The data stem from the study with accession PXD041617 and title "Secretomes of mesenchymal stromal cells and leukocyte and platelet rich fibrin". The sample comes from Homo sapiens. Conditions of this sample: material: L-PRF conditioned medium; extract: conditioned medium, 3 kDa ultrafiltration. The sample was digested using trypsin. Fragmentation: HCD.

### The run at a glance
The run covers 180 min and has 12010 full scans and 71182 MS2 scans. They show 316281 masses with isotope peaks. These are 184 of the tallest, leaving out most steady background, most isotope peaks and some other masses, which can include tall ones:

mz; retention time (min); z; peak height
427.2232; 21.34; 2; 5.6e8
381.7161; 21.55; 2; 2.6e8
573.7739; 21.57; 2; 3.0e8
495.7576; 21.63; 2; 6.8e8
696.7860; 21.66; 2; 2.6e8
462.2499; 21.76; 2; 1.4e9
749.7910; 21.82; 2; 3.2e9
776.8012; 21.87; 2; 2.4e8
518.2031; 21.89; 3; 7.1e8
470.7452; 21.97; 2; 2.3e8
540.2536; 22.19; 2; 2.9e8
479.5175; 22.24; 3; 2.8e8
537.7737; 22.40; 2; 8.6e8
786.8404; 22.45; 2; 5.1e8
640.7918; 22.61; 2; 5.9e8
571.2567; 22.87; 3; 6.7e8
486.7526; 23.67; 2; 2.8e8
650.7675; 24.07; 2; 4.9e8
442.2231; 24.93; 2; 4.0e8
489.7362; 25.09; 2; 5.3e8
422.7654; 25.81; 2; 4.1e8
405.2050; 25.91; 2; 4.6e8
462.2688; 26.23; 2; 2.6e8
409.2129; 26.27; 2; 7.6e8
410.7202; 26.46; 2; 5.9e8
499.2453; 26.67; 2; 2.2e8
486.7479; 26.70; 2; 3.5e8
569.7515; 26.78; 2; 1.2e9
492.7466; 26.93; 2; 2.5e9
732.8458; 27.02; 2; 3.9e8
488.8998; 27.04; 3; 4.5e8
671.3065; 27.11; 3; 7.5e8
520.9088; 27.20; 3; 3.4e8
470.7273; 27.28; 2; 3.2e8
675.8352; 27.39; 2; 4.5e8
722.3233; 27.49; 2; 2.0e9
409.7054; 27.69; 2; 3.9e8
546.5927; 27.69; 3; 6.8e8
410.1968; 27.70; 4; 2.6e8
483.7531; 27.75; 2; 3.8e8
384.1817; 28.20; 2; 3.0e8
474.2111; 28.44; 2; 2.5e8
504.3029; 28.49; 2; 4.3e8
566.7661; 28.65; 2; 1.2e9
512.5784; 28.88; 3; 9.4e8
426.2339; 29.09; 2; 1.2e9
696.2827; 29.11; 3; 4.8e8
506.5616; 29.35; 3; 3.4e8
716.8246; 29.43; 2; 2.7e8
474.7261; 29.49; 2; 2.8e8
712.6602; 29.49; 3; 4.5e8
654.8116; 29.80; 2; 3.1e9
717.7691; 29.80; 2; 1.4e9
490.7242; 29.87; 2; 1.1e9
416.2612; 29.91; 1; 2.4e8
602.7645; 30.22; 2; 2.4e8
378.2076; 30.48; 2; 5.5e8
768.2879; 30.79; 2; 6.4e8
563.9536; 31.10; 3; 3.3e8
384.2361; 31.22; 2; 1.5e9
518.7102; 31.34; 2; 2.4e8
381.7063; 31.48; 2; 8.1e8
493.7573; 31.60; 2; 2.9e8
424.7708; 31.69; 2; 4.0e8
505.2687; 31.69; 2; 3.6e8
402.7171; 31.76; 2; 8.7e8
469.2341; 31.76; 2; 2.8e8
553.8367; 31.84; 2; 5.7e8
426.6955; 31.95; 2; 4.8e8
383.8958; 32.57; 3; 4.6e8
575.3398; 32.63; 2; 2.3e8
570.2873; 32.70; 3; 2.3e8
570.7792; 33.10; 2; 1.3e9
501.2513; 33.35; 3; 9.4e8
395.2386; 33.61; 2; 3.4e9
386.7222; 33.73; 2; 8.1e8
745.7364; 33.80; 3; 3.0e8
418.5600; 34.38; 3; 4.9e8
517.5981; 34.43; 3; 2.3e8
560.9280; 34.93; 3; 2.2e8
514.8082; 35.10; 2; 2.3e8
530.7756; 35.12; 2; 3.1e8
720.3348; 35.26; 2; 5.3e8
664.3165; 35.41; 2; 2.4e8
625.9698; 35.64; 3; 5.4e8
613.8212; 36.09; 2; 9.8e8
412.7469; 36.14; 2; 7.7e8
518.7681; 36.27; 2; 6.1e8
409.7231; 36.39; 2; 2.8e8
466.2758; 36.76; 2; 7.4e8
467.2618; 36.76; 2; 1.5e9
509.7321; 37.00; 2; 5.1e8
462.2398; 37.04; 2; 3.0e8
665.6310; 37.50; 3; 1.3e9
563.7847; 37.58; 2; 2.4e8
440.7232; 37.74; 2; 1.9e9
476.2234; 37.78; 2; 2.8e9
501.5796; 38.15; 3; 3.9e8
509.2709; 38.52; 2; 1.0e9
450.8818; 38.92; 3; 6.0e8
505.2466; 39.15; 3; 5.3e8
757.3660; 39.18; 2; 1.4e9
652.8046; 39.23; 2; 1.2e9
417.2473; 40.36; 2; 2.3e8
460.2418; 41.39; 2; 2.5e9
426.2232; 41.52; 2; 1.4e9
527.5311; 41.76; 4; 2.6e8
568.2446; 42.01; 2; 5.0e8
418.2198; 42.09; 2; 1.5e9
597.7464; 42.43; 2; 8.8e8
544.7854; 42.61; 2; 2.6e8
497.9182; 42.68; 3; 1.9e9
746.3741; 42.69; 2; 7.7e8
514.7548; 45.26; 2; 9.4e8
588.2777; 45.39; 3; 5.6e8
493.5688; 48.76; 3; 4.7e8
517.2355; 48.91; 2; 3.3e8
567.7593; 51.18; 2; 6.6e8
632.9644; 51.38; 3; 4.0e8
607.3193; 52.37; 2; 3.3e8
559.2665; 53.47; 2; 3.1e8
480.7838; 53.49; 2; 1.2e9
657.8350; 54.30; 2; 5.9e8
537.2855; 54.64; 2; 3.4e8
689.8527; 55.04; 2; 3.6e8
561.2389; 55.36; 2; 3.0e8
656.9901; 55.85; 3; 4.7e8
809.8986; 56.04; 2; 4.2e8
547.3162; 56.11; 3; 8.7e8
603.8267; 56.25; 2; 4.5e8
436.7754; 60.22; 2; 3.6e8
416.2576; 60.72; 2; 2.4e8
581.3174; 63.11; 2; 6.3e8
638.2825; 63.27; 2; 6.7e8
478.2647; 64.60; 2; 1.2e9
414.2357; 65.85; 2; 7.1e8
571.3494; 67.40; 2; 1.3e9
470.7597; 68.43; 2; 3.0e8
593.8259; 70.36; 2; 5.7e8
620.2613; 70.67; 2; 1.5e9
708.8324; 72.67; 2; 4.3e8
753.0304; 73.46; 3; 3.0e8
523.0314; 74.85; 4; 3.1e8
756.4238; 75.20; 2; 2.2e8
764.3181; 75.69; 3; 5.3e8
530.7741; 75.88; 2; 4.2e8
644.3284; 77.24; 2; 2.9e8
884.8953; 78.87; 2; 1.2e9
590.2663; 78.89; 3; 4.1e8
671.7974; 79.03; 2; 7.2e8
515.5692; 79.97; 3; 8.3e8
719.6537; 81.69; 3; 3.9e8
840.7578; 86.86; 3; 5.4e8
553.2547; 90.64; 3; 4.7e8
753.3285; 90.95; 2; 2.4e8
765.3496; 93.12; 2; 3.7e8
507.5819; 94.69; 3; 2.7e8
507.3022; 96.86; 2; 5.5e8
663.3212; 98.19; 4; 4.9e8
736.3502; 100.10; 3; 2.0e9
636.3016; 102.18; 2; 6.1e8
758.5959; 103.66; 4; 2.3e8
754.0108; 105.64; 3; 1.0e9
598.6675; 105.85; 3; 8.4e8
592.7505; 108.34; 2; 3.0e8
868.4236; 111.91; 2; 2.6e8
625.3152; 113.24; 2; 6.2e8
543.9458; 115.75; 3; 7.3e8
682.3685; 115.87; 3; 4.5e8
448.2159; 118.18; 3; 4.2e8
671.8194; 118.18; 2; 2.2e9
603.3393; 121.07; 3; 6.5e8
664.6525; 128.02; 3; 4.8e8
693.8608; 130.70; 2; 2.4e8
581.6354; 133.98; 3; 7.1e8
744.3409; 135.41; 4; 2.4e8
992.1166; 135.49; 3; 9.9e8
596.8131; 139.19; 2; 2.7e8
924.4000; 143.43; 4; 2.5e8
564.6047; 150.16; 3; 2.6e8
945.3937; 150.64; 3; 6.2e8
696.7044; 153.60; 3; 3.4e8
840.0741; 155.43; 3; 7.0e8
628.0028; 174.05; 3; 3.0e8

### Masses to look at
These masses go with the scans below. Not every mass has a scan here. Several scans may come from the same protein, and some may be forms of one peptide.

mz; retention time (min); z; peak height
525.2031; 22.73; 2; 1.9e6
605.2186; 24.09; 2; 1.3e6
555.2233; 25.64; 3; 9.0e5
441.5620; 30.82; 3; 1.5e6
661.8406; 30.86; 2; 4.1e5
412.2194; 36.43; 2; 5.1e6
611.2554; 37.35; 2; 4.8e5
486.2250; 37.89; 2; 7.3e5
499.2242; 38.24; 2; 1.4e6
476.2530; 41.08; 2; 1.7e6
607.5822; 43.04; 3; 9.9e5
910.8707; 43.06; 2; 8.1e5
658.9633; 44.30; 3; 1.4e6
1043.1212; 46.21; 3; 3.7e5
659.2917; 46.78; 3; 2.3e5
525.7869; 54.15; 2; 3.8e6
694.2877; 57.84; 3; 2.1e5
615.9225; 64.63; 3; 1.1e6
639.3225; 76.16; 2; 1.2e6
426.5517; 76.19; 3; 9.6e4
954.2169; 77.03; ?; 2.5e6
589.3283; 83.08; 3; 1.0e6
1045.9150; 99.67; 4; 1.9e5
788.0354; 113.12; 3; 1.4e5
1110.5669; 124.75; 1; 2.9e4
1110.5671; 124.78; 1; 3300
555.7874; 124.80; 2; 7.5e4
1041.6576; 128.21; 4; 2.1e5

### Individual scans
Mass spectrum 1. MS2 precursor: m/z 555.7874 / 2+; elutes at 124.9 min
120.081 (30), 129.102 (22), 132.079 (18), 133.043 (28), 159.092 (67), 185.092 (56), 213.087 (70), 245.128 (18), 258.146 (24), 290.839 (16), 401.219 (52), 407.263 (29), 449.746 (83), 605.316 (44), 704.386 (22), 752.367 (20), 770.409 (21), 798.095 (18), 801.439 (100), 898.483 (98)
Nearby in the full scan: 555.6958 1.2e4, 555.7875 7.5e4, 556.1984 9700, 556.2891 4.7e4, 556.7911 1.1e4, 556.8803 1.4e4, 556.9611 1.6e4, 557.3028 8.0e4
Leading candidate: PDPPVISEEK
Probability: 0.90
Peak labels:
605.316,y5+
704.386,y6+ +V
801.439,y7+ +P
401.219,y7++
898.483,y8+ +P
449.746,y8++
213.087,b2+ +PD
129.102,y1-H2O+
258.146,y2-H2O+
185.092,a2+
407.263,int PPVI

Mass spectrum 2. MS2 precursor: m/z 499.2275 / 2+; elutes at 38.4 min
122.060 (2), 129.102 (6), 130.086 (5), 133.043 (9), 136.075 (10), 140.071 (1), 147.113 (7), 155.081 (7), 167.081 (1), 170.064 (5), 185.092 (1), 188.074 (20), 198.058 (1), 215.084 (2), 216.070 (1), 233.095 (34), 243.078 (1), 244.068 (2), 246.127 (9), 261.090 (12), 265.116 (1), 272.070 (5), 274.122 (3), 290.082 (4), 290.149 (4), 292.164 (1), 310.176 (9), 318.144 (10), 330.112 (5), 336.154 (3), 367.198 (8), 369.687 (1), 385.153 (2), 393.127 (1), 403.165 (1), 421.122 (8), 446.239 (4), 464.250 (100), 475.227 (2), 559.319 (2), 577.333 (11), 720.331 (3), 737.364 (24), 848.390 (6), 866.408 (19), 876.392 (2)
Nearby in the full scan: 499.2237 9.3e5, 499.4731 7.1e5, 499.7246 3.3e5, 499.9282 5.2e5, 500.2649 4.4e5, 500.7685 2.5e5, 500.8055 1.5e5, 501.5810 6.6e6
Leading candidate: MEC[Carbamidomethyl]LPGYK
Probability: 0.99
Peak labels:
147.113,y1+ +K
310.176,y2+ +Y
367.198,y3+ +G
464.250,y4+ +P
577.333,y5+ +L
737.364,y6+ +C[Carbamidomethyl]
866.408,y7+ +E
261.090,b2+ +ME
421.122,b3+ +C[Carbamidomethyl]
129.102,y1-H2O+
130.086,y1-NH3+
292.164,y2-H2O+
446.239,y4-H2O+
848.390,y7-H2O+
243.078,b2-H2O+
233.095,a2+
393.127,a3+
155.081,int PG
246.127,int C[Carbamidomethyl]L-CO
272.070,int EC[Carbamidomethyl]-H2O
274.122,int C[Carbamidomethyl]L
290.082,int EC[Carbamidomethyl]
318.144,int PGY
385.153,int EC[Carbamidomethyl]L-H2O
403.165,int EC[Carbamidomethyl]L
133.043,imm. C(cam)
136.075,imm. Y

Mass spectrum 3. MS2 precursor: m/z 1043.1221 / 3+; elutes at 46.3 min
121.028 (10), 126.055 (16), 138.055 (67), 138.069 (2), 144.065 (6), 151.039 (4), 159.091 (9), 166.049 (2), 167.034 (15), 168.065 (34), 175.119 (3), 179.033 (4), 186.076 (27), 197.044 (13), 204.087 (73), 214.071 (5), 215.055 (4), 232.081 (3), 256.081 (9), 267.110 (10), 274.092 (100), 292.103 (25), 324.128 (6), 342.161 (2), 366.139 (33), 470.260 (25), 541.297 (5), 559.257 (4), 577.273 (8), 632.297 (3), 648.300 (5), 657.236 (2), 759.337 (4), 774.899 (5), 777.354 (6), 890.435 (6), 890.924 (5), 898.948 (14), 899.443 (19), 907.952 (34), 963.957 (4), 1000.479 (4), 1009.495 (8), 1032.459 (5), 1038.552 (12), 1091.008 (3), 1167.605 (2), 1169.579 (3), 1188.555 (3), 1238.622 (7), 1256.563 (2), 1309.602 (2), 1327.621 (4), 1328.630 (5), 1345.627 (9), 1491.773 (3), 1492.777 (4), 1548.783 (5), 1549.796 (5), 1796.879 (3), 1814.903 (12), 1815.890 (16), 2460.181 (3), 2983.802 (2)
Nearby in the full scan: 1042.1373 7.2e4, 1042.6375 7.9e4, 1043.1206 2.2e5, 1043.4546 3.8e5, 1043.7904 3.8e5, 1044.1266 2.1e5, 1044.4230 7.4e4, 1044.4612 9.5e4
Leading candidate: EHGPGVAEPEVAT[Glycan:O-HexNAc2Hex2NeuAc2]APPEK
Probability: 0.90
Peak labels:
470.260,y4+
541.297,y5+ +A
1038.552,y10+
1167.605,y11+ +E
1238.622,y12+ +A
1491.773,y15+ +PGV
1548.783,y16+ +G
774.899,y16++
267.110,b2+ +EH
324.128,b3+ +G
577.273,b6+ +PGV
648.300,b7+ +A
777.354,b8+ +E
1345.627,b14+
559.257,b6-H2O+
759.337,b8-H2O+
1327.621,b14-H2O+
138.055,HexNAc fragment oxonium
144.065,HexNAc fragment oxonium
168.065,HexNAc-2H2O oxonium
186.076,HexNAc-H2O oxonium
204.087,HexNAc oxonium
274.092,NeuAc-H2O oxonium
292.103,NeuAc oxonium
366.139,HexHexNAc oxonium
657.236,HexHexNAcNeuAc oxonium
907.952,Y0++
1009.495,Y1++
1814.903,Y0+
1328.630,b14-H2O+ isotope
1492.777,y15+ isotope
1549.796,y16+ isotope

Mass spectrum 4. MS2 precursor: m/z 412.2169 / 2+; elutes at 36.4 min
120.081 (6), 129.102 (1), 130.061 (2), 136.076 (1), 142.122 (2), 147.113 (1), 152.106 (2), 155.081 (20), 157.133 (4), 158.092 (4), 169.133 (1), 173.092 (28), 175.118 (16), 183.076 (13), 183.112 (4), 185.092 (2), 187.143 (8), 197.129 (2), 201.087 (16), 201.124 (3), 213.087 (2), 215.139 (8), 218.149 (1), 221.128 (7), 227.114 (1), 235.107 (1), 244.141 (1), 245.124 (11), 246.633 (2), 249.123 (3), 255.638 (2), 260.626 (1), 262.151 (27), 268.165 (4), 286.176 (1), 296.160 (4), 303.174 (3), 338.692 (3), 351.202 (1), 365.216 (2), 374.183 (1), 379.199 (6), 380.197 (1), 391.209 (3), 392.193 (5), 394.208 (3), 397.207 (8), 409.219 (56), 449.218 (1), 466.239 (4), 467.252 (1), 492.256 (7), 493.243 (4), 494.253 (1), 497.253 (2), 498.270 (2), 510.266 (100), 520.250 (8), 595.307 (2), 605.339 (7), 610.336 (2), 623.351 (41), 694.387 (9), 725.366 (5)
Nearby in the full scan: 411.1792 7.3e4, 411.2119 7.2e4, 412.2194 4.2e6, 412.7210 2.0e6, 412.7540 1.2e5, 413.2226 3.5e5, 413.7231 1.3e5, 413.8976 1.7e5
Leading candidate: EALTFSR
Probability: 0.90
Peak labels:
175.118,y1+ +R
262.151,y2+ +S
409.219,y3+ +F
510.266,y4+ +T
255.638,y4++
623.351,y5+ +L
694.387,y6+ +A
201.087,b2+ +EA
158.092,y1-NH3+
244.141,y2-H2O+
245.124,y2-NH3+
391.209,y3-H2O+
392.193,y3-NH3+
492.256,y4-H2O+
493.243,y4-NH3+
246.633,y4-H2O++
605.339,y5-H2O+
303.174,y5-H2O++
338.692,y6-H2O++
183.076,b2-H2O+
296.160,b3-H2O+
397.207,b4-H2O+
173.092,a2+
286.176,a3+
187.143,int LT-CO
197.129,int LT-H2O
215.139,int LT
221.128,int TF-CO
235.107,int FS
249.123,int TF
120.081,imm. F

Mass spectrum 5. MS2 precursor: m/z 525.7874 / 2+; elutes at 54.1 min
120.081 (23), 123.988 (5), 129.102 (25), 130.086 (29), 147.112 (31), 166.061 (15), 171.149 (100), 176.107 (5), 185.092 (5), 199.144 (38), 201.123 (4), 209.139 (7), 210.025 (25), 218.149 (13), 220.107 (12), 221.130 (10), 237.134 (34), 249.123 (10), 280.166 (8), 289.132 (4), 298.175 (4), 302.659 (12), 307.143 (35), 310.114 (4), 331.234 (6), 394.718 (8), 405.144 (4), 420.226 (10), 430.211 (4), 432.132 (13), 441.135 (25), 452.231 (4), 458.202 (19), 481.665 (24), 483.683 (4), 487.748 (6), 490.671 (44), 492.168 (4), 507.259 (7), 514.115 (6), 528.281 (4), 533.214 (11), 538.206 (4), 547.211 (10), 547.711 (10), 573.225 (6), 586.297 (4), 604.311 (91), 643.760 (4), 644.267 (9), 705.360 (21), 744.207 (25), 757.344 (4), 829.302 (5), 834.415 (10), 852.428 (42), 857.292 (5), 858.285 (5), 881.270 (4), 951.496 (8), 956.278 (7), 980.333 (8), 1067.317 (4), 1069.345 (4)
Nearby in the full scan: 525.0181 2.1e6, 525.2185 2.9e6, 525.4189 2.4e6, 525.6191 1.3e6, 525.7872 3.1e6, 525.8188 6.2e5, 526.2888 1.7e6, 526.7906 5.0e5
Leading candidate: VVFTPSIC[Carbamidomethyl]K
Probability: 0.99
Peak labels:
147.112,y1+ +K
307.143,y2+ +C[Carbamidomethyl]
420.226,y3+ +I
507.259,y4+ +S
604.311,y5+ +P
302.659,y5++
705.360,y6+ +T
852.428,y7+ +F
951.496,y8+ +V
199.144,b2+ +VV
129.102,y1-H2O+
130.086,y1-NH3+
289.132,y2-H2O+
586.297,y5-H2O+
834.415,y7-H2O+
171.149,a2+
185.092,int PS
201.123,int SI
221.130,int FT-CO
249.123,int FT
280.166,int PSI-H2O
298.175,int PSI
120.081,imm. F

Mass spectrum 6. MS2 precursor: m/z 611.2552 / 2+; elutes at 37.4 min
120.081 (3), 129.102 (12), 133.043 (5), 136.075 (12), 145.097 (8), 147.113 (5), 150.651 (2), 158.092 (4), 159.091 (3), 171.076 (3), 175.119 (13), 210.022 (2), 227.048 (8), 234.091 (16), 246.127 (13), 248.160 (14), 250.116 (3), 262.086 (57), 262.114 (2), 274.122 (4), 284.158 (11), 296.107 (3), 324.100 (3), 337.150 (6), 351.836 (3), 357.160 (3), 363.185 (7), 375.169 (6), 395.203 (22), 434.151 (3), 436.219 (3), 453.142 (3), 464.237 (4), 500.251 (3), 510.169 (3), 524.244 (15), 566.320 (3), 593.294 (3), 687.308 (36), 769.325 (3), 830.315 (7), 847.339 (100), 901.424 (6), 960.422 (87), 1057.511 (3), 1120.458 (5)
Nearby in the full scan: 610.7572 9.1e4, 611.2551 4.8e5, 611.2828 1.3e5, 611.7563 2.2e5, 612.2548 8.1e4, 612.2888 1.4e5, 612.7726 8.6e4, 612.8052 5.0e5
Leading candidate: TC[Carbamidomethyl]IC[Carbamidomethyl]YEGYR
Probability: 0.99
Peak labels:
175.119,y1+ +R
395.203,y3+ +GY
524.244,y4+ +E
687.308,y5+ +Y
847.339,y6+ +C[Carbamidomethyl]
960.422,y7+ +I
1120.458,y8+ +C[Carbamidomethyl]
262.086,b2+ +TC[Carbamidomethyl]
375.169,b3+ +I
158.092,y1-NH3+
830.315,y6-NH3+
357.160,b3-H2O+
234.091,a2+
246.127,int C[Carbamidomethyl]I-CO
274.122,int C[Carbamidomethyl]I
296.107,int C[Carbamidomethyl]Y-CO
324.100,int C[Carbamidomethyl]Y
434.151,int C[Carbamidomethyl]IC[Carbamidomethyl]
453.142,int C[Carbamidomethyl]YE
133.043,imm. C(cam)
136.075,imm. Y

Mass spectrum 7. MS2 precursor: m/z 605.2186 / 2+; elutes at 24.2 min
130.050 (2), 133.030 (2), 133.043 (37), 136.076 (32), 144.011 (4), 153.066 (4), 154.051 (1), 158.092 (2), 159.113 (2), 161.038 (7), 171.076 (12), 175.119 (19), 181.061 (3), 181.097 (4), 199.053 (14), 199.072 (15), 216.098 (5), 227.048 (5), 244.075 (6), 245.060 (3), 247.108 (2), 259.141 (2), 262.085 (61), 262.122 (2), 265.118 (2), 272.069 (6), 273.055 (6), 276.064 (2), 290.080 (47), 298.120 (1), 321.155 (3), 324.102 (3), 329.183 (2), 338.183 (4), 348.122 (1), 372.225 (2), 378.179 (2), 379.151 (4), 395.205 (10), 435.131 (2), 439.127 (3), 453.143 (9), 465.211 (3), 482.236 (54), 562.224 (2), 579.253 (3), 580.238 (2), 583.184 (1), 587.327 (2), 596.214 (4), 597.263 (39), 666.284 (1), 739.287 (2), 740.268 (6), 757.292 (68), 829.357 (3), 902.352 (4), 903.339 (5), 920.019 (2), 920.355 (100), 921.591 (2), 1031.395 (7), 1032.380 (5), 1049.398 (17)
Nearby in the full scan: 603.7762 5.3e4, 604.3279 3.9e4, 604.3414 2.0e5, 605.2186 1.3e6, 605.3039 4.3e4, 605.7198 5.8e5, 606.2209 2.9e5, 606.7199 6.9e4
Leading candidate: C[Carbamidomethyl]EYC[Carbamidomethyl]DSGYR
Probability: 0.99
Peak labels:
175.119,y1+ +R
338.183,y2+ +Y
395.205,y3+ +G
482.236,y4+ +S
597.263,y5+ +D
757.292,y6+ +C[Carbamidomethyl]
379.151,y6++
920.355,y7+ +Y
1049.398,y8+ +E
290.080,b2+ +C[Carbamidomethyl]E
453.143,b3+ +Y
158.092,y1-NH3+
321.155,y2-NH3+
378.179,y3-NH3+
465.211,y4-NH3+
579.253,y5-H2O+
580.238,y5-NH3+
739.287,y6-H2O+
740.268,y6-NH3+
902.352,y7-H2O+
1031.395,y8-H2O+
1032.380,y8-NH3+
272.069,b2-H2O+
435.131,b3-H2O+
133.043,a1+
262.085,a2+
596.214,p-H2O++
276.064,int C[Carbamidomethyl]D
324.102,int YC[Carbamidomethyl]
439.127,int YC[Carbamidomethyl]D
136.076,imm. Y

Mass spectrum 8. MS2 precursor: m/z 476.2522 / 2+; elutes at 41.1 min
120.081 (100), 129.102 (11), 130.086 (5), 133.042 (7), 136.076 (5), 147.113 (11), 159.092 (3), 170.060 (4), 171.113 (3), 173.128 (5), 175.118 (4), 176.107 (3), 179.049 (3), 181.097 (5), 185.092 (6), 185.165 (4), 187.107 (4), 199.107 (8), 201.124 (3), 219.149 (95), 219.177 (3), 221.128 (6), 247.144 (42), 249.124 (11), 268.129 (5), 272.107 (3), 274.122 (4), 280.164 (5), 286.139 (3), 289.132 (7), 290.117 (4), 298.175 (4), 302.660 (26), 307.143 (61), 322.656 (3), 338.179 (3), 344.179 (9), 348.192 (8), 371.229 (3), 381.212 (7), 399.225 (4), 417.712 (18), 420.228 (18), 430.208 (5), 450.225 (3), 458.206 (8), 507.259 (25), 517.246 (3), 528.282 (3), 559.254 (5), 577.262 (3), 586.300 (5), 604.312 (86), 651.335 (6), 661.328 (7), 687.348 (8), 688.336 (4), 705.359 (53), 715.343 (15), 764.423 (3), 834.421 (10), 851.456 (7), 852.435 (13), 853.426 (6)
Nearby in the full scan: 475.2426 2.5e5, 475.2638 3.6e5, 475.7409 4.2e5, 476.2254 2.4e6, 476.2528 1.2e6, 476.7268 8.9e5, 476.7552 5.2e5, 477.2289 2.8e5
Compared with scan 5, this peptide measures about 99.07 Da lighter. Recurring here: scan 5's y1+, y2+, y3+, y4+, y5+, y5++, y6+ and y7+.
Leading candidate: VFTPSIC[Carbamidomethyl]K
Probability: 0.99
Peak labels:
147.113,y1+ +K
307.143,y2+ +C[Carbamidomethyl]
420.228,y3+ +I
507.259,y4+ +S
604.312,y5+ +P
302.660,y5++
705.359,y6+ +T
852.435,y7+ +F
247.144,b2+ +VF
348.192,b3+ +T
129.102,y1-H2O+
130.086,y1-NH3+
289.132,y2-H2O+
290.117,y2-NH3+
586.300,y5-H2O+
687.348,y6-H2O+
688.336,y6-NH3+
344.179,y6-H2O++
834.421,y7-H2O+
417.712,y7-H2O++
219.149,a2+
171.113,int TP-CO
173.128,int SI-CO
181.097,int TP-H2O
185.092,int PS
199.107,int TP
201.124,int SI
221.128,int FT-CO
249.124,int FT
268.129,int TPS-H2O
274.122,int IC[Carbamidomethyl]
280.164,int PSI-H2O
286.139,int TPS
298.175,int PSI
399.225,int TPSI
458.206,int PSIC[Carbamidomethyl]
120.081,imm. F
133.042,imm. C(cam)

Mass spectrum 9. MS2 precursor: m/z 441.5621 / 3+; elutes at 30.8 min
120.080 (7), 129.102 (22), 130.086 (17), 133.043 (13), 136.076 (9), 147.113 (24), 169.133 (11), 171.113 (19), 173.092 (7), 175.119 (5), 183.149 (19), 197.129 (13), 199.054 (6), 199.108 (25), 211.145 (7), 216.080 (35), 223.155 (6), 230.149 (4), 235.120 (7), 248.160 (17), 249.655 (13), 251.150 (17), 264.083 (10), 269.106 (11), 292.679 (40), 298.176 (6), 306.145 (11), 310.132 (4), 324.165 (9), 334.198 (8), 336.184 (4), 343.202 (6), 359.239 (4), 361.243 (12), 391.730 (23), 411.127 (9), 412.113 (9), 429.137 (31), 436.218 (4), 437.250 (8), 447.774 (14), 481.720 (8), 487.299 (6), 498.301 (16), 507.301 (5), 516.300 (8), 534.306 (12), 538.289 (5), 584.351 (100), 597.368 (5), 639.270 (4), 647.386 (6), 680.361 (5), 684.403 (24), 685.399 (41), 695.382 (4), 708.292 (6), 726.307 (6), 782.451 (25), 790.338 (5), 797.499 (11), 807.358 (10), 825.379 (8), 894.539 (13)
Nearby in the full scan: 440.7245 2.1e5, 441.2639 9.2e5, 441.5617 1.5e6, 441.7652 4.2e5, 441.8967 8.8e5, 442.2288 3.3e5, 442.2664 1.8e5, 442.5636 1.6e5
Leading candidate: C[Carbamidomethyl]MHPLSVHLTK
Probability: 0.99
Peak labels:
147.113,y1+ +K
248.160,y2+ +T
361.243,y3+ +L
498.301,y4+ +H
249.655,y4++
597.368,y5+ +V
684.403,y6+ +S
894.539,y8+ +PL
447.774,y8++
516.300,y9++ +H
429.137,b3+ +C[Carbamidomethyl]MH
639.270,b5+ +PL
726.307,b6+ +S
825.379,b7+ +V
481.720,b8++ +H
129.102,y1-H2O+
130.086,y1-NH3+
230.149,y2-H2O+
507.301,y9-H2O++
411.127,b3-H2O+
708.292,b6-H2O+
807.358,b7-H2O+
133.043,a1+
264.083,a2+
298.176,int PLS
324.165,int SVH
437.250,int LSVH
534.306,int PLSVH
647.386,int PLSVHL

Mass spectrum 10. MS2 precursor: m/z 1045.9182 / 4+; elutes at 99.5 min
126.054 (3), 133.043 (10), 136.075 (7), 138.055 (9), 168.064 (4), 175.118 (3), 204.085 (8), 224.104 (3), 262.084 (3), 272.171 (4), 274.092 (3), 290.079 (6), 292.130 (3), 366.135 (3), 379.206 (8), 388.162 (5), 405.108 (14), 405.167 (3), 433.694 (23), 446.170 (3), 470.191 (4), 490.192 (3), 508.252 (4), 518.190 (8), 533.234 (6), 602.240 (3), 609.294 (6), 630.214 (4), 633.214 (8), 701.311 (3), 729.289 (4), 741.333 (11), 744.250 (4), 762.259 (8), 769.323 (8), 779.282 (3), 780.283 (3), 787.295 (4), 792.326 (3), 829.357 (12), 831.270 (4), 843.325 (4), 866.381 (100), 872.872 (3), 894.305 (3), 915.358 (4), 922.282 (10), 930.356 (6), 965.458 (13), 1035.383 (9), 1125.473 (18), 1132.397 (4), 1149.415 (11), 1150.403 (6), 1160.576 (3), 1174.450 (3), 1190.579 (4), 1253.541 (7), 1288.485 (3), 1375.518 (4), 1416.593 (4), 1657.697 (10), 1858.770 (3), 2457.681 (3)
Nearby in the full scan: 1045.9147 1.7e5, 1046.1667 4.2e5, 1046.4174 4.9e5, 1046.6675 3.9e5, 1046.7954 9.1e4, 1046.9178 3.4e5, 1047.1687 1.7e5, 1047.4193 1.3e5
Leading candidate: C[Carbamidomethyl]EDIDEC[Carbamidomethyl]LNPSTC[Carbamidomethyl]PDEQC[Carbamidomethyl]VNSPGSYQC[Carbamidomethyl]VPC[Carbamidomethyl]TEGFR
Probability: 0.99
Peak labels:
175.118,y1+ +R
379.206,y3+ +GF
508.252,y4+ +E
609.294,y5+ +T
769.323,y6+ +C[Carbamidomethyl]
866.381,y7+ +P
433.694,y7++
965.458,y8+ +V
1125.473,y9+ +C[Carbamidomethyl]
1253.541,y10+ +Q
1416.593,y11+ +Y
1657.697,y14+ +PGS
829.357,y14++
872.872,y15++ +S
1858.770,y16+ +N
290.079,b2+ +C[Carbamidomethyl]E
405.108,b3+ +D
518.190,b4+ +I
633.214,b5+ +D
762.259,b6+ +E
922.282,b7+ +C[Carbamidomethyl]
1035.383,b8+ +L
1149.415,b9+ +N
744.250,b6-H2O+
1132.397,b9-NH3+
133.043,a1+
262.084,a2+
490.192,a4+
292.130,int YQ
388.162,int C[Carbamidomethyl]LN
446.170,int PSTC[Carbamidomethyl]
533.234,int PGSYQ
630.214,int PDEQC[Carbamidomethyl]
729.289,int PDEQC[Carbamidomethyl]V
136.075,imm. Y

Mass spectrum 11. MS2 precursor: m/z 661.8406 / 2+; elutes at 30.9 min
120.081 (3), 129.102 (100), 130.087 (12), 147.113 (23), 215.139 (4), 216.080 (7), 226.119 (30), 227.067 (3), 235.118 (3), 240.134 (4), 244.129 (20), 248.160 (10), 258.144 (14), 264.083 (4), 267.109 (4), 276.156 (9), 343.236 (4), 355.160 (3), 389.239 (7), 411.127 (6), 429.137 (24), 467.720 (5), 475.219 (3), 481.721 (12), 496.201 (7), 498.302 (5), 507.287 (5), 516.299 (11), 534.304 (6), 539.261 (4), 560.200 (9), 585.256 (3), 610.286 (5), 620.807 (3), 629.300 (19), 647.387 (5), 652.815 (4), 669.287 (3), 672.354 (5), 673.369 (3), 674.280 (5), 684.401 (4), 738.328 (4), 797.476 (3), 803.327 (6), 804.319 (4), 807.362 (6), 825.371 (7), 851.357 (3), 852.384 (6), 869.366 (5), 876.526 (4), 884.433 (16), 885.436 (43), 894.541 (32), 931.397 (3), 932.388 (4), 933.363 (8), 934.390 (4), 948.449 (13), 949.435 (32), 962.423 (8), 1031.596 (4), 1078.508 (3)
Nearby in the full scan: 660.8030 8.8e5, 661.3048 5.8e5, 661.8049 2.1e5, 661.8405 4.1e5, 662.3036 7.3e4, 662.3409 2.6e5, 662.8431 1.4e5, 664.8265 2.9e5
The same neutral mass as scan 9, in a different charge state and at about the same time. Recurring here: scan 9's b7+, b8++, y1+, y2+, y4+, y6+, y8+ and y9++.
Leading candidate: C[Carbamidomethyl]MHPLSVHLTK
Probability: 0.99
Peak labels:
147.113,y1+ +K
248.160,y2+ +T
498.302,y4+ +HL
684.401,y6+ +SV
797.476,y7+ +L
894.541,y8+ +P
1031.596,y9+ +H
516.299,y9++
429.137,b3+ +C[Carbamidomethyl]MH
825.371,b7+
962.423,b8+ +H
481.721,b8++
129.102,y1-H2O+
130.087,y1-NH3+
343.236,y3-H2O+
876.526,y8-H2O+
411.127,b3-H2O+
807.362,b7-H2O+
264.083,a2+
534.304,int PLSVH
647.387,int PLSVHL

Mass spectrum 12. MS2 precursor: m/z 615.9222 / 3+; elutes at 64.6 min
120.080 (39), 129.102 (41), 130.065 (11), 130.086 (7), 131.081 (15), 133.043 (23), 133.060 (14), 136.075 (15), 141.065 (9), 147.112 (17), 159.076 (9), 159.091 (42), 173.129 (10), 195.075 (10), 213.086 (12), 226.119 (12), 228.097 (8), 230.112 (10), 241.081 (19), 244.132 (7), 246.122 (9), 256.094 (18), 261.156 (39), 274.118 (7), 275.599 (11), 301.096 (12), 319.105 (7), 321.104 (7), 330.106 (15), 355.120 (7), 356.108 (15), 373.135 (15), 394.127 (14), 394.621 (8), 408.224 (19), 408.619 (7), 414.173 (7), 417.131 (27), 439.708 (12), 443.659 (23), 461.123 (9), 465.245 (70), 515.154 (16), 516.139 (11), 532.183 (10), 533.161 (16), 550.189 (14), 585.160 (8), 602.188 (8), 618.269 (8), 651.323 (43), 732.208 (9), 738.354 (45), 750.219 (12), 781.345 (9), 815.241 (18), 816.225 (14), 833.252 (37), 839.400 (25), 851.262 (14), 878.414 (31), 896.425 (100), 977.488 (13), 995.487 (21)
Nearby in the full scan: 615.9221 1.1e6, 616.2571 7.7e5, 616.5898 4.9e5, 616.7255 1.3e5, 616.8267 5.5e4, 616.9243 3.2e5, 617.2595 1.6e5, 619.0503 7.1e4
Leading candidate: QEDC[Carbamidomethyl]C[Carbamidomethyl]GTVGTSWGFNK
Probability: 0.99
Peak labels:
147.112,y1+ +K
261.156,y2+ +N
131.081,y2++
408.224,y3+ +F
465.245,y4+ +G
651.323,y5+ +W
738.354,y6+ +S
839.400,y7+ +T
896.425,y8+ +G
995.487,y9+ +V
373.135,b3+ +QED
533.161,b4+ +C[Carbamidomethyl]
750.219,b6+ +C[Carbamidomethyl]G
851.262,b7+ +T
129.102,y1-H2O+
130.086,y1-NH3+
244.132,y2-NH3+
878.414,y8-H2O+
439.708,y8-H2O++
977.488,y9-H2O+
241.081,b2-NH3+
355.120,b3-H2O+
356.108,b3-NH3+
515.154,b4-H2O+
516.139,b4-NH3+
732.208,b6-H2O+
833.252,b7-H2O+
230.112,a2+
141.065,int GT-H2O
159.076,int GT
246.122,int SW-CO
274.118,int SW
301.096,int C[Carbamidomethyl]GT-H2O
319.105,int C[Carbamidomethyl]GT
120.080,imm. F
133.043,imm. C(cam)
159.091,imm. W

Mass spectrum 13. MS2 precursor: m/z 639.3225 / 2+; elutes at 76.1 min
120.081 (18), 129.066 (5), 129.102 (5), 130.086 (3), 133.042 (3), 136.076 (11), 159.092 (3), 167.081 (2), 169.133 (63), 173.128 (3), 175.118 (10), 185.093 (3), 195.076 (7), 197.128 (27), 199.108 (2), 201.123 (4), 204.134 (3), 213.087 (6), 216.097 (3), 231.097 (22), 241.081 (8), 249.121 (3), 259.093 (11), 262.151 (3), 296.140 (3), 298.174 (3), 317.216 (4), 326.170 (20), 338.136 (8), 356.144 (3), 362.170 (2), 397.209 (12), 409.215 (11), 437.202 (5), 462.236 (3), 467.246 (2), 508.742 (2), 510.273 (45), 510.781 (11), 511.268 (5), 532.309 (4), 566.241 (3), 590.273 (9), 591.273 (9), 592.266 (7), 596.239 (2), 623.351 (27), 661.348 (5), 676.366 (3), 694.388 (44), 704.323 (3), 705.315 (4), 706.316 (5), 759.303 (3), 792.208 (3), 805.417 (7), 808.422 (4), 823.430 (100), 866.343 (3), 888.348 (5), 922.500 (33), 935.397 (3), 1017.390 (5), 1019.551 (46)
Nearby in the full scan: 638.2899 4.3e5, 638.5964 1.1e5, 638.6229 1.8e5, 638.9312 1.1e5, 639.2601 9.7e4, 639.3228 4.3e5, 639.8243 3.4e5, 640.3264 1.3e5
Relative to scan 4, the neutral mass is about 454.21 Da heavier. Recurring here: that scan's y1+, y2+, y3+, y5+ and y6+.
Leading candidate: EEPVEALTFSR
Probability: 0.99
Peak labels:
175.118,y1+ +R
262.151,y2+ +S
409.215,y3+ +F
623.351,y5+ +LT
694.388,y6+ +A
823.430,y7+ +E
922.500,y8+ +V
1019.551,y9+ +P
259.093,b2+ +EE
356.144,b3+ +P
805.417,y7-H2O+
241.081,b2-H2O+
338.136,b3-H2O+
437.202,b4-H2O+
566.241,b5-H2O+
231.097,a2+
169.133,int PV-CO
197.128,int PV
249.121,int TF
326.170,int EPV
397.209,int PVEA
120.081,imm. F

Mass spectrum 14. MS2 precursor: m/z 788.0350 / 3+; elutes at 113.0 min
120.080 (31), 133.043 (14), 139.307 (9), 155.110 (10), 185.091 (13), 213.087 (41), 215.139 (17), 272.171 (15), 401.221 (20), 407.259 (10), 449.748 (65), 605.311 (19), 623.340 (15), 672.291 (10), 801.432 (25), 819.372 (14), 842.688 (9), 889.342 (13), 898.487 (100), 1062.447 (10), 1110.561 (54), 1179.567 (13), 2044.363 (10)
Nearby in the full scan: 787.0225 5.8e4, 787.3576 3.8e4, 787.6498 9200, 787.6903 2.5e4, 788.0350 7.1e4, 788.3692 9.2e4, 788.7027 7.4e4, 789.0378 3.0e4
Compared with scan 1, the neutral mass is about 1251.52 Da heavier. The peaks in common include scan 1's y5+, y7+, y7++, y8+ and y8++.
Leading candidate: GFGPDPTFSSC[Carbamidomethyl]VPDPPVISEEK
Probability: 0.90
Peak labels:
605.311,y5+
801.432,y7+ +PV
401.221,y7++
898.487,y8+ +P
449.748,y8++
1110.561,y10+ +PD
672.291,b7+
819.372,b8+ +F
185.091,int PD-CO
213.087,int PD
623.340,int PPVISE
120.080,imm. F
133.043,imm. C(cam)

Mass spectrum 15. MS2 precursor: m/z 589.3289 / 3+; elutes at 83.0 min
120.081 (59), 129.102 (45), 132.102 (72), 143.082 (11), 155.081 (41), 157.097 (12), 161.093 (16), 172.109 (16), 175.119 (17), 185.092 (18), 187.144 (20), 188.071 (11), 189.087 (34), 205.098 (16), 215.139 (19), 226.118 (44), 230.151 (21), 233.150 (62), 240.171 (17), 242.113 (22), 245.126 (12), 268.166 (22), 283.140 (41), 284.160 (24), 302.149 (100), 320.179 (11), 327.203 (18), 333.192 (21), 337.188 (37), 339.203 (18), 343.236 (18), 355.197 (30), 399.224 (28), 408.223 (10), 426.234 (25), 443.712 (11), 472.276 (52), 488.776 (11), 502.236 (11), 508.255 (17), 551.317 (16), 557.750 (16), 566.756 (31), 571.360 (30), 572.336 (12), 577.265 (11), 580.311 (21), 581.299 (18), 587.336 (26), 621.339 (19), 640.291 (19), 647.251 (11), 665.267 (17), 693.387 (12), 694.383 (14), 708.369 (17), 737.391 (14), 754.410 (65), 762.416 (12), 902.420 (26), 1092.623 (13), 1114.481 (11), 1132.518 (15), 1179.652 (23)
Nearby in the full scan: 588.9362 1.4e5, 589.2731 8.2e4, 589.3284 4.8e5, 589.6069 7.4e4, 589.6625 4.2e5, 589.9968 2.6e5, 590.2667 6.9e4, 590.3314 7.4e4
Leading candidate: TKLEPGQPQLSPGISTI
Probability: 0.99
Peak labels:
132.102,y1+ +I
233.150,y2+ +T
320.179,y3+ +S
587.336,y6+ +PGI
230.151,b2+ +TK
343.236,b3+ +L
472.276,b4+ +E
754.410,b7+ +PGQ
426.234,b8++ +P
1092.623,b10+ +QL
1179.652,b11+ +S
215.139,y2-H2O+
551.317,b5-H2O+
737.391,b7-NH3+
242.113,int SPG
268.166,int PGI
283.140,int PGQ
339.203,int PQL
355.197,int LSPG
508.255,int PGQPQ
580.311,int PQLSPG
621.339,int PGQPQL

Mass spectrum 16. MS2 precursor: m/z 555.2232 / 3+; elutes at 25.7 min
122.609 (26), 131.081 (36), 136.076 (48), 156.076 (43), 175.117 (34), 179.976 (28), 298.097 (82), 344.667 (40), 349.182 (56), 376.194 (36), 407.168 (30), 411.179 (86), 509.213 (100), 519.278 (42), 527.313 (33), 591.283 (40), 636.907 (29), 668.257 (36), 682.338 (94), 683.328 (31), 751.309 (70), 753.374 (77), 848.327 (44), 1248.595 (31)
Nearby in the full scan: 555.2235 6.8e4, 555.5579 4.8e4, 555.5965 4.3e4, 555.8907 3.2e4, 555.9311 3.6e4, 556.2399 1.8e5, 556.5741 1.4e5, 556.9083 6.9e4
Leading candidate: C[Carbamidomethyl]HLPC[Carbamidomethyl]MNGGQC[Carbamidomethyl]SSR
Probability: 0.99
Peak labels:
175.117,y1+ +R
349.182,y3+ +SS
509.213,y4+ +C[Carbamidomethyl]
751.309,y7+ +GGQ
298.097,b2+ +C[Carbamidomethyl]H
411.179,b3+ +L
668.257,b5+ +PC[Carbamidomethyl]
848.327,y8-NH3+

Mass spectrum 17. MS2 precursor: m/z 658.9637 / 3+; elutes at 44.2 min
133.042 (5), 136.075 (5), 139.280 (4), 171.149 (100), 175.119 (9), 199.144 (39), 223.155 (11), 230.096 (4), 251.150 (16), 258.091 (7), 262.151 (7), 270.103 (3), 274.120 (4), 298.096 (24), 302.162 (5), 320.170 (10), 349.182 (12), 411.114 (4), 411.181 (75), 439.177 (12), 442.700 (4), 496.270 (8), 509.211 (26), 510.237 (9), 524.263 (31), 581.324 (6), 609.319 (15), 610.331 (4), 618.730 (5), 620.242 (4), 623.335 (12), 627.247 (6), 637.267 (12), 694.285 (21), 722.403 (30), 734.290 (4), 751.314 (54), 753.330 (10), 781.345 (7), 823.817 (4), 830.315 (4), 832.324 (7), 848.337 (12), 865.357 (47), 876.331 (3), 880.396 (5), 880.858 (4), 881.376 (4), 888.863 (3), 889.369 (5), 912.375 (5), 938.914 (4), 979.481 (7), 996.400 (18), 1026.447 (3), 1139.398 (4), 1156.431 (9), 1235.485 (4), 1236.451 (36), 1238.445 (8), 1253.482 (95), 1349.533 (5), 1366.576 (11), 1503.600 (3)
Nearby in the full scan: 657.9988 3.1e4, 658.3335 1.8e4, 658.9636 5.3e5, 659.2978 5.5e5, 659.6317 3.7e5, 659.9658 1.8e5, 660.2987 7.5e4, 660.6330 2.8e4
Compared with scan 16, the neutral mass is about 311.22 Da heavier. The peaks in common include scan 16's y1+, y3+, y4+ and y7+. Shifted by that mass: scan 16's b2+ to 609.319 (b5+ here), b3+ to 722.403 (b6+ here), b5+ to 979.481 (b8+ here).
Leading candidate: VVIC[Carbamidomethyl]HLPC[Carbamidomethyl]MNGGQC[Carbamidomethyl]SSR
Probability: 0.99
Peak labels:
175.119,y1+ +R
262.151,y2+ +S
349.182,y3+ +S
509.211,y4+ +C[Carbamidomethyl]
637.267,y5+ +Q
694.285,y6+ +G
751.314,y7+ +G
865.357,y8+ +N
996.400,y9+ +M
1156.431,y10+ +C[Carbamidomethyl]
1253.482,y11+ +P
627.247,y11++
1366.576,y12+ +L
1503.600,y13+ +H
832.324,y14++ +C[Carbamidomethyl]
888.863,y15++ +I
199.144,b2+ +VV
609.319,b5+ +IC[Carbamidomethyl]H
722.403,b6+ +L
979.481,b8+ +PC[Carbamidomethyl]
620.242,y5-NH3+
734.290,y7-NH3+
848.337,y8-NH3+
1139.398,y10-NH3+
1235.485,y11-H2O+
1236.451,y11-NH3+
618.730,y11-NH3++
1349.533,y12-NH3+
823.817,y14-NH3++
171.149,a2+
581.324,a5+
223.155,int HL-CO
230.096,int PC[Carbamidomethyl]-CO
251.150,int HL
258.091,int PC[Carbamidomethyl]
270.103,int C[Carbamidomethyl]H-CO
274.120,int IC[Carbamidomethyl]
298.096,int C[Carbamidomethyl]H
411.181,int IC[Carbamidomethyl]H
524.263,int IC[Carbamidomethyl]HL
133.042,imm. C(cam)
889.369,y15++ isotope

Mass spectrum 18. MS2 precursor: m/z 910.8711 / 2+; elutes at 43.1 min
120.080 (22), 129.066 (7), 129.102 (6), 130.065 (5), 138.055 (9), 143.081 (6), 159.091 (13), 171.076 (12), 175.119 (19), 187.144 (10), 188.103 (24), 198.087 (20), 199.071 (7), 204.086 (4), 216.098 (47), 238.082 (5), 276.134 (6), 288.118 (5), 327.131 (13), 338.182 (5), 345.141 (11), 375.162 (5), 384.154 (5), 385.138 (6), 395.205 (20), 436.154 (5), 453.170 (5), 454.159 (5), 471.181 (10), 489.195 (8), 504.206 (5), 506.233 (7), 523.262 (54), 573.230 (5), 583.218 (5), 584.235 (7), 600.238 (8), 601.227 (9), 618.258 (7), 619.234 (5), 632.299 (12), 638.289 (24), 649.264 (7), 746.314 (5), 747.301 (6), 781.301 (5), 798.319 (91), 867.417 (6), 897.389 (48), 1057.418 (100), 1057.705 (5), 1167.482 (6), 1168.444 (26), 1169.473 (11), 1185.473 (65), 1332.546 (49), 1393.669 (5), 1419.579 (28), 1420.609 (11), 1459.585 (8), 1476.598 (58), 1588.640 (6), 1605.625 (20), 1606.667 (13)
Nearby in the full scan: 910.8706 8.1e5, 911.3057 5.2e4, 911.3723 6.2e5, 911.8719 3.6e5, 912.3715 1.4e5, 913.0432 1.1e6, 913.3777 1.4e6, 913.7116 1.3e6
Leading candidate: NTEGSFQC[Carbamidomethyl]VC[Carbamidomethyl]DQGYR
Probability: 0.99
Peak labels:
175.119,y1+ +R
338.182,y2+ +Y
395.205,y3+ +G
523.262,y4+ +Q
638.289,y5+ +D
798.319,y6+ +C[Carbamidomethyl]
897.389,y7+ +V
1057.418,y8+ +C[Carbamidomethyl]
1185.473,y9+ +Q
1332.546,y10+ +F
1419.579,y11+ +S
1476.598,y12+ +G
216.098,b2+ +NT
345.141,b3+ +E
489.195,b5+ +GS
506.233,y4-NH3+
1168.444,y9-NH3+
584.235,y9-H2O++
198.087,b2-H2O+
199.071,b2-NH3+
327.131,b3-H2O+
384.154,b4-H2O+
385.138,b4-NH3+
471.181,b5-H2O+
618.258,b6-H2O+
619.234,b6-NH3+
746.314,b7-H2O+
747.301,b7-NH3+
188.103,a2+
276.134,int FQ
288.118,int TEG
120.080,imm. F

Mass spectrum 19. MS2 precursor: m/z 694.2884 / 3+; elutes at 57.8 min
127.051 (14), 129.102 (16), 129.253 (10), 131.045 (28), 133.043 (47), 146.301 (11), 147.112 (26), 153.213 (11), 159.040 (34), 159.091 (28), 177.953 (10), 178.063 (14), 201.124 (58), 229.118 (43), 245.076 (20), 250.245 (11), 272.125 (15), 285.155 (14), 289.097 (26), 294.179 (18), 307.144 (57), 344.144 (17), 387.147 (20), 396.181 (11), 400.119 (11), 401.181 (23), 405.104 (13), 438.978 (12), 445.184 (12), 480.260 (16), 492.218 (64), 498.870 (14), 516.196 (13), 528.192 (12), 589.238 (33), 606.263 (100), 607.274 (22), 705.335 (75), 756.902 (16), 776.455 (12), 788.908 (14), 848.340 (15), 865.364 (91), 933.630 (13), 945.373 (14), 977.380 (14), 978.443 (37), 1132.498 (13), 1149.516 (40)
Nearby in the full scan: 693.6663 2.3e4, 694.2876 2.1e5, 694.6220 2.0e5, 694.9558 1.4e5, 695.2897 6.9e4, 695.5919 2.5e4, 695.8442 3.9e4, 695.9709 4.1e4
Leading candidate: [Carbamyl]-DIDEC[Carbamidomethyl]QQGNLC[Carbamidomethyl]VNGQC[Carbamidomethyl]K
Probability: 0.80
Other contenders: other (confidence 0.20)
Peak labels:
147.112,y1+ +K
307.144,y2+ +C[Carbamidomethyl]
492.218,y4+ +GQ
606.263,y5+ +N
705.335,y6+ +V
865.364,y7+ +C[Carbamidomethyl]
978.443,y8+ +L
1149.516,y10+ +GN
159.040,b1+ +[Carbamyl]-D
272.125,b2+ +I
387.147,b3+ +D
516.196,b4+ +E
129.102,y1-H2O+
589.238,y5-NH3+
848.340,y7-NH3+
1132.498,y10-NH3+
131.045,a1+
201.124,int ID-CO
229.118,int ID
245.076,int DE
285.155,int GNL
289.097,int C[Carbamidomethyl]Q
405.104,int DEC[Carbamidomethyl]
445.184,int GNLC[Carbamidomethyl]
133.043,imm. C(cam)

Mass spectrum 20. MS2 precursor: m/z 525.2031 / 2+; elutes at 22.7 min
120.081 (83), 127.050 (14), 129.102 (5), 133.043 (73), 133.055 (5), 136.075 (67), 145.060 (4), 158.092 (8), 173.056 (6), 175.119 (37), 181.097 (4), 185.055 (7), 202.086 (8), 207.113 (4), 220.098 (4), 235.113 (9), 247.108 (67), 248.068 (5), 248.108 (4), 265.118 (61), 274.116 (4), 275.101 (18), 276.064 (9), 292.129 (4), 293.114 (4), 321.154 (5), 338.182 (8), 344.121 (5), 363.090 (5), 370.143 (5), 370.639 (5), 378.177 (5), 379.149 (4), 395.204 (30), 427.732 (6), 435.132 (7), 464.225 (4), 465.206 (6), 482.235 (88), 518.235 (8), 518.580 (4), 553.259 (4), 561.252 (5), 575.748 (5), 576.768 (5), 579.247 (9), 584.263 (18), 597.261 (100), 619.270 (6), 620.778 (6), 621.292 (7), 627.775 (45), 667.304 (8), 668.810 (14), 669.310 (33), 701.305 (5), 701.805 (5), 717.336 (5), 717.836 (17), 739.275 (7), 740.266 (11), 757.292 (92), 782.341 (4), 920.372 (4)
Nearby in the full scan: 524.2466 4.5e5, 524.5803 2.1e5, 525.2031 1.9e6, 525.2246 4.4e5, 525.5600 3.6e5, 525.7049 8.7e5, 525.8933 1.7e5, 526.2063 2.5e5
Relative to scan 7, this peptide measures about 160.03 Da lighter. The peaks in common include scan 7's y1+, y2+, y3+, y4+, y5+, y6+ and y6++. Moved by the same mass: scan 7's b3+ to 293.114 (b2+ here).
Leading candidate: EYC[Carbamidomethyl]DSGYR
Probability: 0.99
Peak labels:
175.119,y1+ +R
338.182,y2+ +Y
395.204,y3+ +G
482.235,y4+ +S
597.261,y5+ +D
757.292,y6+ +C[Carbamidomethyl]
379.149,y6++
293.114,b2+ +EY
158.092,y1-NH3+
321.154,y2-NH3+
378.177,y3-NH3+
464.225,y4-H2O+
465.206,y4-NH3+
579.247,y5-H2O+
739.275,y6-H2O+
740.266,y6-NH3+
370.143,y6-H2O++
370.639,y6-NH3++
275.101,b2-H2O+
435.132,b3-H2O+
265.118,a2+
127.050,int SG-H2O
145.060,int SG
248.068,int C[Carbamidomethyl]D-CO
276.064,int C[Carbamidomethyl]D
133.043,imm. C(cam)
136.075,imm. Y

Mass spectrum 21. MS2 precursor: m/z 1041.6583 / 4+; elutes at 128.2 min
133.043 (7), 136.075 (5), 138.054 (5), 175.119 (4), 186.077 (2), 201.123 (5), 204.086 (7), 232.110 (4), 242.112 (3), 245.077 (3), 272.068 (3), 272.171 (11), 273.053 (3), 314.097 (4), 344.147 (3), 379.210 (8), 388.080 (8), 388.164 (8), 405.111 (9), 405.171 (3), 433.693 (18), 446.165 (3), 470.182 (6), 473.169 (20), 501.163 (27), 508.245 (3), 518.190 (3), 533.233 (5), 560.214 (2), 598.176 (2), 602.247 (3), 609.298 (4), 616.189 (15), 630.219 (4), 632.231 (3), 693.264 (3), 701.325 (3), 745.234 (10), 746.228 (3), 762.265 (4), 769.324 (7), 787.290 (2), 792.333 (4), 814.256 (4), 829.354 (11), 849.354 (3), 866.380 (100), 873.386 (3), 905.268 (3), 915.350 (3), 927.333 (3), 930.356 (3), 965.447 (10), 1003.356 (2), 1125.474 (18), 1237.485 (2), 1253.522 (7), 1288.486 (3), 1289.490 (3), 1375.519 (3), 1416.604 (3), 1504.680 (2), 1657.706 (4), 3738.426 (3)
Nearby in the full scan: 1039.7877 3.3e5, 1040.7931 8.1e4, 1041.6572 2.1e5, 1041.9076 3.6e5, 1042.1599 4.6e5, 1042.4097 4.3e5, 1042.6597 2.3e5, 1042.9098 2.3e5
Against scan 10, this peptide measures about 17.04 Da lighter. Shared peaks include scan 10's y6+, y7+, y7++, y8+, y9+, y11+, y14+ and y14++. Shifted by that mass: scan 10's b4+ to 501.163, b5+ to 616.189, b6+ to 745.234.
Leading candidate: C[Pyro-carbamidomethyl]EDIDEC[Carbamidomethyl]LNPSTC[Carbamidomethyl]PDEQC[Carbamidomethyl]VNSPGSYQC[Carbamidomethyl]VPC[Carbamidomethyl]TEGFR
Probability: 0.75
Other contenders: other (confidence 0.25)
Peak labels:
175.119,y1+ +R
379.210,y3+ +GF
508.245,y4+ +E
609.298,y5+ +T
769.324,y6+ +C[Carbamidomethyl]
866.380,y7+ +P
433.693,y7++
965.447,y8+ +V
1125.474,y9+ +C[Carbamidomethyl]
1416.604,y11+ +YQ
1657.706,y14+ +PGS
829.354,y14++
273.053,b2+ +C[Pyro-carbamidomethyl]E
388.080,b3+ +D
501.163,b4+ +I
616.189,b5+ +D
745.234,b6+ +E
905.268,b7+ +C[Carbamidomethyl]
849.354,y7-NH3+
598.176,b5-H2O+
473.169,a4+
242.112,int SPG
245.077,int ED
344.147,int DID
388.164,int C[Carbamidomethyl]LN
446.165,int PSTC[Carbamidomethyl]
518.190,int IDEC[Carbamidomethyl]
533.233,int PGSYQ
630.219,int PDEQC[Carbamidomethyl]
693.264,int PGSYQC[Carbamidomethyl]
133.043,imm. C(cam)
136.075,imm. Y

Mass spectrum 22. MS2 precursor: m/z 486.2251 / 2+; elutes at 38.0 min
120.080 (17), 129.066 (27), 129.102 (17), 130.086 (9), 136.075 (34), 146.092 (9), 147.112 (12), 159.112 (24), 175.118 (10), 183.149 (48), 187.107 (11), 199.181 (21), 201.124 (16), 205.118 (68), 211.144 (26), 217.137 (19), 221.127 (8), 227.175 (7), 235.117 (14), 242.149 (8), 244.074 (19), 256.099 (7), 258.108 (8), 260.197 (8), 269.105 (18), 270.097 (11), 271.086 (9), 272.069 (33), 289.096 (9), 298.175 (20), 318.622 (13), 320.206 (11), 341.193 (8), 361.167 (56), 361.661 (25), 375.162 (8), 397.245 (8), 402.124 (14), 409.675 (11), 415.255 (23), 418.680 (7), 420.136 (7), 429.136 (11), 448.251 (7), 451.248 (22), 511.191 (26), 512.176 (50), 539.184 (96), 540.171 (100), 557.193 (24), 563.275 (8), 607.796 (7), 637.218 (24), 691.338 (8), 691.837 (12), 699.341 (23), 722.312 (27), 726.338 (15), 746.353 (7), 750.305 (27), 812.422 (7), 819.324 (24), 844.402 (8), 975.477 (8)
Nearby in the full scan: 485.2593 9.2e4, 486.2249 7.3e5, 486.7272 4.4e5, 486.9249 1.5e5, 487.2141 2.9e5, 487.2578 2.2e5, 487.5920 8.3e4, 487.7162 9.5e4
Leading candidate: QC[Carbamidomethyl]MHPLSV
Probability: 0.95
Peak labels:
205.118,y2+ +SV
415.255,y4+ +PL
289.096,b2+ +QC[Carbamidomethyl]
420.136,b3+ +M
557.193,b4+ +H
187.107,y2-H2O+
397.245,y4-H2O+
271.086,b2-H2O+
272.069,b2-NH3+
402.124,b3-H2O+
539.184,b4-H2O+
540.171,b4-NH3+
270.097,b4-H2O++
637.218,b5-NH3+
318.622,b5-H2O++
750.305,b6-NH3+
375.162,b6-H2O++
418.680,b7-H2O++
298.175,int PLS
429.136,int C[Carbamidomethyl]MH

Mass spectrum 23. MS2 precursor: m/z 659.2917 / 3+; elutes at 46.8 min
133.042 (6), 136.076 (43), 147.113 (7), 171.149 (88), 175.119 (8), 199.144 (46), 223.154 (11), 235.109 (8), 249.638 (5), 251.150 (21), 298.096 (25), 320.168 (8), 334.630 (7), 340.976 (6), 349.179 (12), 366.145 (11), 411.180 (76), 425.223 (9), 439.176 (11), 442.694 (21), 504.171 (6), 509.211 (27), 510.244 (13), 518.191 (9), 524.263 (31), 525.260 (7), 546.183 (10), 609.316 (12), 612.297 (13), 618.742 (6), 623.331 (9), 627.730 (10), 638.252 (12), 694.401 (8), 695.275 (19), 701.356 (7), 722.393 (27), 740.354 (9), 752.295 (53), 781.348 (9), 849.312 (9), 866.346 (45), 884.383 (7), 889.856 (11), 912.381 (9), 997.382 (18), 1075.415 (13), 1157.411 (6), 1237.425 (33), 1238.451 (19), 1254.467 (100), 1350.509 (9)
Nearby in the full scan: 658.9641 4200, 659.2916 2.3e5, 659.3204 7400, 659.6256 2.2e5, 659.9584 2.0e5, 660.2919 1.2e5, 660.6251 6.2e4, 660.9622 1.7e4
Against scan 17, this peptide measures about 0.98 Da heavier. The peaks in common include scan 17's b2+, b5+, b6+, y1+, y3+ and y4+. Shifted by that mass: that scan's y5+ to 638.252, y6+ to 695.275, y7+ to 752.295, y8+ to 866.346, y9+ to 997.382.
Leading candidate: VVIC[Carbamidomethyl]HLPC[Carbamidomethyl]MNGGQ[Deamidated]C[Carbamidomethyl]SSR
Probability: 0.99
Peak labels:
175.119,y1+ +R
349.179,y3+ +SS
509.211,y4+ +C[Carbamidomethyl]
638.252,y5+ +Q[Deamidated]
695.275,y6+ +G
752.295,y7+ +G
866.346,y8+ +N
997.382,y9+ +M
1157.411,y10+ +C[Carbamidomethyl]
1254.467,y11+ +P
627.730,y11++
199.144,b2+ +VV
609.316,b5+ +IC[Carbamidomethyl]H
722.393,b6+ +L
849.312,y8-NH3+
1237.425,y11-NH3+
1350.509,y12-NH3+
171.149,a2+
694.401,a6+
223.154,int HL-CO
251.150,int HL
298.096,int C[Carbamidomethyl]H
411.180,int IC[Carbamidomethyl]H
510.244,int VIC[Carbamidomethyl]H
524.263,int IC[Carbamidomethyl]HL
133.042,imm. C(cam)

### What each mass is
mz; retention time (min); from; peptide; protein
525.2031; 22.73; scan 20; EYC[Carbamidomethyl]DSGYR; LTBP1
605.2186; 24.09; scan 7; C[Carbamidomethyl]EYC[Carbamidomethyl]DSGYR; LTBP1
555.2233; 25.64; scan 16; C[Carbamidomethyl]HLPC[Carbamidomethyl]MNGGQC[Carbamidomethyl]SSR; LTBP1
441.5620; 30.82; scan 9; C[Carbamidomethyl]MHPLSVHLTK; LTBP1
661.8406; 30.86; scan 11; C[Carbamidomethyl]MHPLSVHLTK; LTBP1
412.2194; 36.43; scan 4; EALTFSR; LTBP1
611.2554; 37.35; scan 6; TC[Carbamidomethyl]IC[Carbamidomethyl]YEGYR; LTBP1
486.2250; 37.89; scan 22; QC[Carbamidomethyl]MHPLSV; LTBP1
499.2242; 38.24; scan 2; MEC[Carbamidomethyl]LPGYK; LTBP1
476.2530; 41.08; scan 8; VFTPSIC[Carbamidomethyl]K; LTBP1
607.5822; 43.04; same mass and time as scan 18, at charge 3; NTEGSFQC[Carbamidomethyl]VC[Carbamidomethyl]DQGYR; LTBP1
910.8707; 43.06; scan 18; NTEGSFQC[Carbamidomethyl]VC[Carbamidomethyl]DQGYR; LTBP1
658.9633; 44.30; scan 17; VVIC[Carbamidomethyl]HLPC[Carbamidomethyl]MNGGQC[Carbamidomethyl]SSR; LTBP1
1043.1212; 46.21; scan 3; EHGPGVAEPEVAT[Glycan:O-HexNAc2Hex2NeuAc2]APPEK; LTBP1
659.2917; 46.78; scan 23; VVIC[Carbamidomethyl]HLPC[Carbamidomethyl]MNGGQ[Deamidated]C[Carbamidomethyl]SSR; LTBP1
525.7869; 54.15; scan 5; VVFTPSIC[Carbamidomethyl]K; LTBP1
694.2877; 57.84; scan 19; [Carbamyl]-DIDEC[Carbamidomethyl]QQGNLC[Carbamidomethyl]VNGQC[Carbamidomethyl]K (uncertain); LTBP1, if the peptide is right
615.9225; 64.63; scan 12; QEDC[Carbamidomethyl]C[Carbamidomethyl]GTVGTSWGFNK; LTBP1
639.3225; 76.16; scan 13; EEPVEALTFSR; LTBP1
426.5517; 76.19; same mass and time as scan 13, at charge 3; EEPVEALTFSR; LTBP1
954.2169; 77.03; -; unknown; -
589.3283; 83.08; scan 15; TKLEPGQPQLSPGISTI; LTBP1
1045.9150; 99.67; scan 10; C[Carbamidomethyl]EDIDEC[Carbamidomethyl]LNPSTC[Carbamidomethyl]PDEQC[Carbamidomethyl]VNSPGSYQC[Carbamidomethyl]VPC[Carbamidomethyl]TEGFR; LTBP1
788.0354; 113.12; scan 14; GFGPDPTFSSC[Carbamidomethyl]VPDPPVISEEK; LTBP1
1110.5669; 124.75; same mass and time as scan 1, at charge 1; PDPPVISEEK; LTBP1
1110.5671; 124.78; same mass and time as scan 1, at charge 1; PDPPVISEEK; LTBP1
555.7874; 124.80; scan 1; PDPPVISEEK; LTBP1
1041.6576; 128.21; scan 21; C[Pyro-carbamidomethyl]EDIDEC[Carbamidomethyl]LNPSTC[Carbamidomethyl]PDEQC[Carbamidomethyl]VNSPGSYQC[Carbamidomethyl]VPC[Carbamidomethyl]TEGFR (uncertain); LTBP1, if the peptide is right

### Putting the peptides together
- Scans 1, 2, 3, 4, 5, 6, 7, 8, 9, 10, 11, 12, 13, 14, 15, 16, 17, 18, 20, 22 and 23: 19 peptides of Latent-transforming growth factor beta-binding protein 1 (LTBP1, Q14766). These scans cover residues 354-362, 400-416, 578-593, 610-617, 655-676, 688-699, 778-806, 816-832, 897-905, 981-989, 996-1030 and 1137-1151 of its 1721 residues. Scans 19 and 21 may belong here too.